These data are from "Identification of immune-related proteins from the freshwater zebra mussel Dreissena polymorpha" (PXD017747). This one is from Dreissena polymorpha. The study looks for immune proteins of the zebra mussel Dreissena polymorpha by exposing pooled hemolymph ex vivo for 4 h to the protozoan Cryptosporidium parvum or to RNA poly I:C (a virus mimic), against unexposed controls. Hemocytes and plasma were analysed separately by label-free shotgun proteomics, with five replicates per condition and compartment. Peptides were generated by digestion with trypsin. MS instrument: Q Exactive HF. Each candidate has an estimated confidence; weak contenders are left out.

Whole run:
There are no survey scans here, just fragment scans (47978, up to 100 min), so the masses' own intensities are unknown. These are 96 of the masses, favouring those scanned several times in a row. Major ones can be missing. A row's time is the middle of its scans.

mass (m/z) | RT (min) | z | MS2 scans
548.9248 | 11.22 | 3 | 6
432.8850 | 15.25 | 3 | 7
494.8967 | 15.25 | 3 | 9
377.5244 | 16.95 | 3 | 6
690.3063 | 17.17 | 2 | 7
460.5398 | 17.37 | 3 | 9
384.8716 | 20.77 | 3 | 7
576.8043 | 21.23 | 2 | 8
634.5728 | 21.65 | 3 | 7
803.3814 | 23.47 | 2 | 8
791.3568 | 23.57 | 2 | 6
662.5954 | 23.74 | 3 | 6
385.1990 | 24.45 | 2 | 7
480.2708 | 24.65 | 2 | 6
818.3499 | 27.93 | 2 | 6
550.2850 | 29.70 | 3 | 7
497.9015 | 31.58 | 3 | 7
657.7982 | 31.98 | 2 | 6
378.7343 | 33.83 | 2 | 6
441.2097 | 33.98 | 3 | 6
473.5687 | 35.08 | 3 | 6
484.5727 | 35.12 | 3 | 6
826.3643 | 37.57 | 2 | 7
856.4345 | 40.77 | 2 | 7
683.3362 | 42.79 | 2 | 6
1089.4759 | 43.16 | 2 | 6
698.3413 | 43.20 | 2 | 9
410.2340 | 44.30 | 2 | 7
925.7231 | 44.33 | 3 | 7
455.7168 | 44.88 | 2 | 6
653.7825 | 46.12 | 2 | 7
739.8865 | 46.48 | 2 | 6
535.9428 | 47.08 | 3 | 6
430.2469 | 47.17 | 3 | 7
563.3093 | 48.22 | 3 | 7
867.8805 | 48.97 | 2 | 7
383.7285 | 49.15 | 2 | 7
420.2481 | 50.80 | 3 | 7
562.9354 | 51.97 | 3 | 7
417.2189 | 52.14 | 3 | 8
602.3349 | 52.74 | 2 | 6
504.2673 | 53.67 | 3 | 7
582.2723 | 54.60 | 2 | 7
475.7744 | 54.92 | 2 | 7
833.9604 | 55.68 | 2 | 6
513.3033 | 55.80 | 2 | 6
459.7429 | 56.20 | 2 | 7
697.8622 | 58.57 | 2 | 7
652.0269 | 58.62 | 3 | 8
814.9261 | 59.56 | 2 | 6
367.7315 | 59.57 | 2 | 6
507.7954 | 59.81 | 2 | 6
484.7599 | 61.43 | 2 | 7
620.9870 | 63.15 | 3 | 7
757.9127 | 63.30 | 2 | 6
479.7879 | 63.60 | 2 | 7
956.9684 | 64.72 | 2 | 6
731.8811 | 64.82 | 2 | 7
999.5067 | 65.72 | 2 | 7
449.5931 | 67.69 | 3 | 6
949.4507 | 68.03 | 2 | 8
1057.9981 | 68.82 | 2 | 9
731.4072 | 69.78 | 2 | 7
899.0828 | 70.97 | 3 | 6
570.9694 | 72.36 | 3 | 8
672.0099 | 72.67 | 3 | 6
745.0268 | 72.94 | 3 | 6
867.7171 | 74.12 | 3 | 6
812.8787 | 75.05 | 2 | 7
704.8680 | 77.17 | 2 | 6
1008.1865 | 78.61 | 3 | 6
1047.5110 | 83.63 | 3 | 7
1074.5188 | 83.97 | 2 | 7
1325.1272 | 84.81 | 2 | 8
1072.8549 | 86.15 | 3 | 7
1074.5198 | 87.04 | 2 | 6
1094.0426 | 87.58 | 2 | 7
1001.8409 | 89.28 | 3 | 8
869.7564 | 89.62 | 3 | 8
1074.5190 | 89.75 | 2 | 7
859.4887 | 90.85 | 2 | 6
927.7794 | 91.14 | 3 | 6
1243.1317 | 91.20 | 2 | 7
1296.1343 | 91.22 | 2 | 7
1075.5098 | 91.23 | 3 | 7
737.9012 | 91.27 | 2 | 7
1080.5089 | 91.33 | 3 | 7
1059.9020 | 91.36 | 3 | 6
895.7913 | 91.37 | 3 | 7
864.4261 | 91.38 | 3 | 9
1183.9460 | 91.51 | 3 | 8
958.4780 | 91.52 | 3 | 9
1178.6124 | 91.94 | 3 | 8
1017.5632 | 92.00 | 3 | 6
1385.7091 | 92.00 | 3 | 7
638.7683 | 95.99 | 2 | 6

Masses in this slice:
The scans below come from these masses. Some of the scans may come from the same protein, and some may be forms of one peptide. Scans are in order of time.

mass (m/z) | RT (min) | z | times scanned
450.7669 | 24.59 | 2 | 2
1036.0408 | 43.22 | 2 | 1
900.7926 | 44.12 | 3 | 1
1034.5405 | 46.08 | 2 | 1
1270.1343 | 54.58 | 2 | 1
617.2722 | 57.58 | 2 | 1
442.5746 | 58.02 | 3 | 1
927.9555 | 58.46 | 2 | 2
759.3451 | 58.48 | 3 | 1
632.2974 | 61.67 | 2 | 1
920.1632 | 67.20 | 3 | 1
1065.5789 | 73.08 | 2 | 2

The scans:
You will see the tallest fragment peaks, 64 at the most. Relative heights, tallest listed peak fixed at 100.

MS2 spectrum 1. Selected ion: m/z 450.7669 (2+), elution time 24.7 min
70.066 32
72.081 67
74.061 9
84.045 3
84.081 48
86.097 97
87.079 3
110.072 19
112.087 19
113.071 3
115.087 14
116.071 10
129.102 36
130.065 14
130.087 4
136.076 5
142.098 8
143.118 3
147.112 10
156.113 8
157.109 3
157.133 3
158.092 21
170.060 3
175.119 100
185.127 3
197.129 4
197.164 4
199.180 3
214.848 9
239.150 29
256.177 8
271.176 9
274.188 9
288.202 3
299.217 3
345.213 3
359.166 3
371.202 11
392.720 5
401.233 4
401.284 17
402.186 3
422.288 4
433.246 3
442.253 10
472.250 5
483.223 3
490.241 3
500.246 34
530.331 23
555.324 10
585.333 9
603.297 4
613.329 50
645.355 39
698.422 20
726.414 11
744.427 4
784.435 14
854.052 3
Proposed peptide: VRDELIR (very likely)
From: Coactosin-like protein (DPMN_170267, A0A9D4DYX7)
Labelled peaks:
72.08	V immonium
84.05	E-H2O immonium
86.10	L/I immonium
112.09	R-NH3 immonium
157.11	y1-H2O
158.09	y1-NH3
175.12	y1
239.15	b2-NH3
256.18	b2
271.18	y2-NH3
288.20	y2
371.20	b3
392.72	y6-NH3++
401.23	y6++
401.28	y3
442.25	p-NH3++
472.25	a4
483.22	b4-NH3
500.25	b4
530.33	y4
585.33	a5
613.33	b5
645.36	y5
698.42	a6
726.41	b6
784.44	y6-NH3

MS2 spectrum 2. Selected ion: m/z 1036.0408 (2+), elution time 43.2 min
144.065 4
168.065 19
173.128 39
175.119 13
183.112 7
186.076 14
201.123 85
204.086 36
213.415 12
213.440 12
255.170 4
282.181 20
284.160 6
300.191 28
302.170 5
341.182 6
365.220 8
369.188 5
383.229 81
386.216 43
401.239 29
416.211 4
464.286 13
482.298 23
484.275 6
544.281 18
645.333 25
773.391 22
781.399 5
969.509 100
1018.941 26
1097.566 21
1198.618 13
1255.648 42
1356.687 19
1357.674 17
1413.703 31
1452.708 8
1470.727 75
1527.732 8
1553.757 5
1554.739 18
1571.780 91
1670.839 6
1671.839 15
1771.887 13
Proposed peptide: TVVTVTGGTGTQPVQTGTPNR (near certain)
From: Chitin-binding type-2 domain-containing protein (DPMN_064731, A0A9D4CE42)
Labelled peaks:
173.13	a2
175.12	y1
183.11	b2-H2O
201.12	b2
282.18	b3-H2O
284.16	int. TVT-H2O
300.19	b3
302.17	int. TVT
369.19	y3-NH3
383.23	b4-H2O
386.22	y3
401.24	b4
482.30	b5-H2O
544.28	y5
645.33	y6
773.39	y7
969.51	y9
1097.57	y10
1198.62	y11
1255.65	y12
1356.69	y13
1413.70	y14
1452.71	y15-H2O
1470.73	y15
1553.76	y16-H2O
1554.74	y16-NH3
1571.78	y16
1670.84	y17
1771.89	y18

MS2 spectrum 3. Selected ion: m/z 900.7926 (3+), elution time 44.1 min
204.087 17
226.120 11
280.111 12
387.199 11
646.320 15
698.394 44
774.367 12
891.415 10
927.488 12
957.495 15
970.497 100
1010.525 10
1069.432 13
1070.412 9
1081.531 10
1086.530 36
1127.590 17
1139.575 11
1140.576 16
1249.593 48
Proposed peptide: TGTPDRTVVTVTGGTGTQPVQTGTPDR selected as M+1 (toss-up)
From: Chitin-binding type-2 domain-containing protein (DPMN_064731, A0A9D4CE42), if the peptide is right
Labelled peaks:
226.12	int. QP
387.20	y3
646.32	y6
774.37	y7
927.49	b9
970.50	y9
1010.53	b10-H2O
1081.53	y10-NH3
1127.59	b11

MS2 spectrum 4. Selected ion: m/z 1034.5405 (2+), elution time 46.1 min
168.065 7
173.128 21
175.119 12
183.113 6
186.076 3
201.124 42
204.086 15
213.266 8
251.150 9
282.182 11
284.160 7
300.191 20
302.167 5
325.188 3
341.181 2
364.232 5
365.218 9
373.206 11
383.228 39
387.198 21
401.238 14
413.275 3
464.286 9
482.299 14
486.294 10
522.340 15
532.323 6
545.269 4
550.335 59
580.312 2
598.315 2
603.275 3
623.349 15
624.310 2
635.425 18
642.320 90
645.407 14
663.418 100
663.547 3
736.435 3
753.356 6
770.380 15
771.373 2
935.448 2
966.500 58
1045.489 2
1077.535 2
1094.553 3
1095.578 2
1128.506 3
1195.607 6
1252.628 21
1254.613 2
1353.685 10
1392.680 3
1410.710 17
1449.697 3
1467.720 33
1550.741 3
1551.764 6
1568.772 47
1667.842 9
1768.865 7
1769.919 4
Proposed peptide: TVVTVTGGTGTQPVQPGTPDR (near certain)
From: Chitin-binding type-2 domain-containing protein (DPMN_064731, A0A9D4CE42)
Labelled peaks:
173.13	a2
175.12	y1
183.11	b2-H2O
201.12	b2
282.18	b3-H2O
300.19	b3
325.19	int. QPV
383.23	b4-H2O
387.20	y3
401.24	b4
482.30	b5-H2O
545.27	y5
580.31	int. PVQPGT
598.32	y11++
624.31	y6-H2O
642.32	y6
753.36	y7-NH3
770.38	y7
966.50	y9
1077.54	y10-NH3
1094.55	y10
1195.61	y11
1252.63	y12
1353.69	y13
1392.68	y14-H2O
1410.71	y14
1449.70	y15-H2O
1467.72	y15
1550.74	y16-H2O
1551.76	y16-NH3
1568.77	y16
1667.84	y17
1768.87	y18

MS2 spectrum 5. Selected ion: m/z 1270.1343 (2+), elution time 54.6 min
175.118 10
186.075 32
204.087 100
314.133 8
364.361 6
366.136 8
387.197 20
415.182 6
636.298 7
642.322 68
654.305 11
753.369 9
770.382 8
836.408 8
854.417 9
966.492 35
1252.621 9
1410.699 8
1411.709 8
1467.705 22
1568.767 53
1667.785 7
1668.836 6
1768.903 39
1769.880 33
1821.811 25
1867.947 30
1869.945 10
Relative to scan 4, this peptide measures about 471.19 Da heavier. Shared peaks include that scan's y3, y6, y7, y9, y12, y14, y15 and y16.
Proposed peptide: GTPSETVVTVTGGTGTQPVQPGTPDR (very likely)
From: Chitin-binding type-2 domain-containing protein (DPMN_064731, A0A9D4CE42)
Labelled peaks:
175.12	y1
314.13	int. PSE
387.20	y3
415.18	int. TPSE
642.32	y6
654.31	b7-H2O
753.37	b8-H2O
770.38	y7
854.42	b9-H2O
966.49	y9
1252.62	y12
1410.70	y14
1411.71	y14 13C
1467.71	y15
1568.77	y16
1768.90	y18
1769.88	b19
1867.95	y19

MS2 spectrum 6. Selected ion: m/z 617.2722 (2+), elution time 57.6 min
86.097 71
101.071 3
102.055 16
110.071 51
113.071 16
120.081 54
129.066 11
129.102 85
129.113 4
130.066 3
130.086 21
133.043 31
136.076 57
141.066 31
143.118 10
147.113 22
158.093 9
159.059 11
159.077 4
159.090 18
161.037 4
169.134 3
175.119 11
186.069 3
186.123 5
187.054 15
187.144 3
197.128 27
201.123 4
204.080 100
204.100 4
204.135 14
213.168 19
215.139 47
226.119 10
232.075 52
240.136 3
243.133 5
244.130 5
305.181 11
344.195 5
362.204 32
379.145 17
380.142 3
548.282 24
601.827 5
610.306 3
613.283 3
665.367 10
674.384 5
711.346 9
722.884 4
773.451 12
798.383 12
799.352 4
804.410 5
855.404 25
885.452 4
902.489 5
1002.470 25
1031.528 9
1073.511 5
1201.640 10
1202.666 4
Proposed peptide: C[+57.0215]AFGSYWGTGK (near certain)
From: Chitin-binding type-2 domain-containing protein (DPMN_064731, A0A9D4CE42)
Labelled peaks:
120.08	F immonium
129.10	y1-H2O
130.09	y1-NH3
133.04	a1
136.08	Y immonium
141.07	int. GT-H2O
147.11	y1
159.08	int. GT
159.09	W immonium
186.12	y2-H2O
204.08	a2
204.14	y2
232.08	b2
305.18	y3
344.20	y4-H2O
362.20	y4
379.15	b3
548.28	y5
711.35	y6
798.38	y7
855.40	y8
1002.47	y9
1073.51	y10

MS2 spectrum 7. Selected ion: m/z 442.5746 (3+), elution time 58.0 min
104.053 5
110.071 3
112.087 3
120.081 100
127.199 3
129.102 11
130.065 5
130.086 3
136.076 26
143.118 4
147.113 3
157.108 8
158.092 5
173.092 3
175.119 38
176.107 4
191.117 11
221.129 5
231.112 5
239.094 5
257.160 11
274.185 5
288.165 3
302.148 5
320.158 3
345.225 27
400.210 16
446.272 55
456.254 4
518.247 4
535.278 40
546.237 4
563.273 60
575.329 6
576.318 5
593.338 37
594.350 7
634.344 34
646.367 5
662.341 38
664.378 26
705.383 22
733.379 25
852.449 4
Proposed peptide: RWGYVAFTAVR (near certain)
From: C1q domain-containing protein (DPMN_087545, A0A9D4KSK7)
Labelled peaks:
112.09	R-NH3 immonium
120.08	F immonium
136.08	Y immonium
157.11	y1-H2O
158.09	y1-NH3
173.09	int. TA
175.12	y1
257.16	y2-NH3
274.19	y2
288.17	y5-H2O++
320.16	int. GYV
345.23	y3
400.21	b3
446.27	y4
535.28	a4
563.27	b4
575.33	y5-H2O
576.32	y5-NH3
593.34	y5
634.34	a5
646.37	y6-H2O
662.34	b5
664.38	y6
705.38	a6
733.38	b6

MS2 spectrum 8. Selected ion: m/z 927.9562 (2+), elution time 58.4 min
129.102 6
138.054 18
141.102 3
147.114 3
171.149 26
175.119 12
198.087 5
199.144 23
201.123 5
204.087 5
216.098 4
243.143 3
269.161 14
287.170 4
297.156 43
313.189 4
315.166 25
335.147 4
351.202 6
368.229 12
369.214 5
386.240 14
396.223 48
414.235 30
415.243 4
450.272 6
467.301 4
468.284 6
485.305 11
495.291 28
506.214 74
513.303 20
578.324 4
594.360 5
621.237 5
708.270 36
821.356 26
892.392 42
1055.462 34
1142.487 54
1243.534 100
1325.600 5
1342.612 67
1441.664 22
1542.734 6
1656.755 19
Proposed peptide: VVGGTVVTSYALSDGNC[+57.0215]R (near certain)
From: Chitin-binding type-2 domain-containing protein (DPMN_064731, A0A9D4CE42)
Labelled peaks:
171.15	a2
175.12	y1
198.09	int. GGT-H2O
199.14	b2
201.12	int. TV
216.10	int. GGT
313.19	b4
315.17	int. VGGT
335.15	y2
386.24	a5
396.22	b5-H2O
414.24	b5
485.31	a6
495.29	b6-H2O
506.21	y4
513.30	b6
594.36	b7-H2O
621.24	y5
708.27	y6
821.36	y7
892.39	y8
1055.46	y9
1142.49	y10
1243.53	y11
1325.60	y12-NH3
1342.61	y12
1441.66	y13
1542.73	y14
1656.76	y16

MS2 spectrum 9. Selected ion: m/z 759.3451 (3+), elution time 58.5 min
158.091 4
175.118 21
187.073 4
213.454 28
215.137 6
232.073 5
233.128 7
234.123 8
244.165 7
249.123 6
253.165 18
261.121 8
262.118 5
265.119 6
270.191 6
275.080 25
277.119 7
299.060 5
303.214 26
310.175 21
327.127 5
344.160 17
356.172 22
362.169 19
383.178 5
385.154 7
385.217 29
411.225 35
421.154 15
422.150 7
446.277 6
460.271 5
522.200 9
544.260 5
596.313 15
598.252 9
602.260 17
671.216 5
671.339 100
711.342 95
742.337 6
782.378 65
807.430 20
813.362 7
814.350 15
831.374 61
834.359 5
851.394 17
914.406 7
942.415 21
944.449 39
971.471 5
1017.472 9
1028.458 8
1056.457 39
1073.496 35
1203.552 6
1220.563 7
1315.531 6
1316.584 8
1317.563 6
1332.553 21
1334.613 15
Proposed peptide: IRDPNDAC[+57.0215]NFEIC[+57.0215]PYTYK (near certain)
From: Chitin-binding type-2 domain-containing protein (DPMN_064731, A0A9D4CE42)
Labelled peaks:
187.07	int. DA
232.07	int. AC[+57.0215]
233.13	b4-NH3++
234.12	int. NF-CO
249.12	int. FE-CO
253.17	b2-NH3
261.12	int. PY
262.12	int. NF
265.12	int. YT
270.19	b2
275.08	int. C[+57.0215]N
277.12	int. FE
310.18	y2
327.13	int. DPN
344.16	int. PYT-H2O
356.17	b6++
362.17	int. PYT
383.18	b7-NH3++
385.22	b3
411.23	y3
421.15	int. C[+57.0215]PY
422.15	int. C[+57.0215]NF
522.20	int. C[+57.0215]PYT
596.31	b5
602.26	b10++
671.34	y5
711.34	b6
782.38	b7
813.36	y6-H2O
814.35	y6-NH3
831.37	y6
942.42	b8
944.45	y7
1028.46	a9
1056.46	b9
1073.50	y8
1203.55	y9-NH3
1220.56	y9
1315.53	b11-NH3
1316.58	y10-H2O
1317.56	y10-NH3
1332.55	b11
1334.61	y10

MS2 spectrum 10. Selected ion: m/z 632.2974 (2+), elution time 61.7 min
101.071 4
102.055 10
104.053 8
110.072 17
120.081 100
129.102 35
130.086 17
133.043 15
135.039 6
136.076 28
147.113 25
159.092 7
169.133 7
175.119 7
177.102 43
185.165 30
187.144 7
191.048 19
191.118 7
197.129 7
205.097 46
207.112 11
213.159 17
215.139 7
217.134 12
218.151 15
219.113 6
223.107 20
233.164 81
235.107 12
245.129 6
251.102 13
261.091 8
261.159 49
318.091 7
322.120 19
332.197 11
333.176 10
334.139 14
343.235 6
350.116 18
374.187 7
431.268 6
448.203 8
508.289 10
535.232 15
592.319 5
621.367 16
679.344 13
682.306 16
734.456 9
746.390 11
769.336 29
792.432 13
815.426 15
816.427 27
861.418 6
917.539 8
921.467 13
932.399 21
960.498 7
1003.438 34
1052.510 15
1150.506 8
Proposed peptide: IFAYSFSDDAK (near certain)
From: Uncharacterized protein (DPMN_148574, A0A9D4FC52)
Labelled peaks:
120.08	F immonium
129.10	y1-H2O
130.09	y1-NH3
136.08	Y immonium
147.11	y1
191.12	int. FA-CO
207.11	int. AY-CO
218.15	y2
219.11	int. FA
223.11	int. YS-CO
233.16	a2
235.11	int. AY
251.10	int. YS
261.16	b2
318.09	int. SDD
332.20	b3
333.18	y3
448.20	y4
535.23	y5
682.31	y6
769.34	y7
932.40	y8
1003.44	y9
1150.51	y10

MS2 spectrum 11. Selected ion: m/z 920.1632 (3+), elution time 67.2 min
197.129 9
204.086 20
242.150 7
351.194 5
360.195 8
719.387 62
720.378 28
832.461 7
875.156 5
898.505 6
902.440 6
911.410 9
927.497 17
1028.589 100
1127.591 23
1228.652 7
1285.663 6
Proposed peptide: TGTPDRTVVTVTGGTGTQPVLPGSFVGR selected as M+1 (very likely)
From: Chitin-binding type-2 domain-containing protein (DPMN_064731, A0A9D4CE42)
Labelled peaks:
197.13	int. PV
351.19	y7-H2O++
360.20	y7++
719.39	y7
832.46	y8
927.50	b9
1028.59	y10
1127.59	b11
1228.65	b12
1285.66	b13

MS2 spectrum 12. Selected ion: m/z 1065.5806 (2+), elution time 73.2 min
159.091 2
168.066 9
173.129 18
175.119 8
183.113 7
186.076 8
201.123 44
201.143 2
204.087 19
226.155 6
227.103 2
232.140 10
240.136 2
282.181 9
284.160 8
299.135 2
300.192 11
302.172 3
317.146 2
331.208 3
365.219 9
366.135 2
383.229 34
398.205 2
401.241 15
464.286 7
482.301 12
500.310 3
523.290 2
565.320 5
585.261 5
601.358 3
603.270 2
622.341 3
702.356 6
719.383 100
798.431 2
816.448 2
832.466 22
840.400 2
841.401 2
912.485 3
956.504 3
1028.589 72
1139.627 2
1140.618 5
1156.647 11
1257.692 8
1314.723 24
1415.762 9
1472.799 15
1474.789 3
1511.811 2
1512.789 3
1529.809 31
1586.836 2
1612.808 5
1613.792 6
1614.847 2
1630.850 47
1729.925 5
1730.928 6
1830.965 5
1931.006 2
Proposed peptide: TVVTVTGGTGTQPVLPGSFVGR (near certain)
From: Chitin-binding type-2 domain-containing protein (DPMN_064731, A0A9D4CE42)
Labelled peaks:
173.13	a2
175.12	y1
183.11	b2-H2O
201.12	b2
232.14	y2
282.18	b3-H2O
284.16	int. TVT-H2O
300.19	b3
302.17	int. TVT
317.15	int. TGGT
331.21	y3
383.23	b4-H2O
401.24	b4
464.29	int. PVLPG
482.30	b5-H2O
500.31	b5
601.36	b6
622.34	y6
702.36	y7-NH3
719.38	y7
798.43	b9-H2O
816.45	b9
832.47	y8
956.50	b11-H2O
1028.59	y10
1139.63	y11-NH3
1156.65	y11
1257.69	y12
1314.72	y13
1415.76	y14
1472.80	y15
1511.81	y16-H2O
1512.79	y16-NH3
1529.81	y16
1630.85	y17
1729.93	y18
1730.93	y18 13C
1830.97	y19

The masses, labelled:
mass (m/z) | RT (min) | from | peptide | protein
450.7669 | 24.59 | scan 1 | VRDELIR | Coactosin-like protein (A0A9D4DYX7)
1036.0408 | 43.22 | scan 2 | TVVTVTGGTGTQPVQTGTPNR | Chitin-binding type-2 domain-containing protein (A0A9D4CE42)
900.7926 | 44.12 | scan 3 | TGTPDRTVVTVTGGTGTQPVQTGTPDR selected as M+1 (uncertain) | Chitin-binding type-2 domain-containing protein (A0A9D4CE42), if the peptide is right
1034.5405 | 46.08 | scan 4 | TVVTVTGGTGTQPVQPGTPDR | Chitin-binding type-2 domain-containing protein (A0A9D4CE42)
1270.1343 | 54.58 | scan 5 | GTPSETVVTVTGGTGTQPVQPGTPDR | Chitin-binding type-2 domain-containing protein (A0A9D4CE42)
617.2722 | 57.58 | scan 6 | C[+57.0215]AFGSYWGTGK | Chitin-binding type-2 domain-containing protein (A0A9D4CE42)
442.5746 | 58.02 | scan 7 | RWGYVAFTAVR | C1q domain-containing protein (A0A9D4KSK7)
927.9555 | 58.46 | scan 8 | VVGGTVVTSYALSDGNC[+57.0215]R | Chitin-binding type-2 domain-containing protein (A0A9D4CE42)
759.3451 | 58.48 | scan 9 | IRDPNDAC[+57.0215]NFEIC[+57.0215]PYTYK | Chitin-binding type-2 domain-containing protein (A0A9D4CE42)
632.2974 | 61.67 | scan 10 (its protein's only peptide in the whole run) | IFAYSFSDDAK | Uncharacterized protein (A0A9D4FC52) (rests on one peptide)
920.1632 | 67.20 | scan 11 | TGTPDRTVVTVTGGTGTQPVLPGSFVGR selected as M+1 | Chitin-binding type-2 domain-containing protein (A0A9D4CE42)
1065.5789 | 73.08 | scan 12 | TVVTVTGGTGTQPVLPGSFVGR | Chitin-binding type-2 domain-containing protein (A0A9D4CE42)

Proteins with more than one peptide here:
- Scans 2, 4, 5, 6, 8, 9, 11 and 12: 8 peptides of Chitin-binding type-2 domain-containing protein (DPMN_064731, A0A9D4CE42). These scans cover residues 704-729, 1024-1044, 1186-1213, 1301-1311, 1463-1480 and 1512-1529 of its 1800 residues. Scan 3 may belong here too.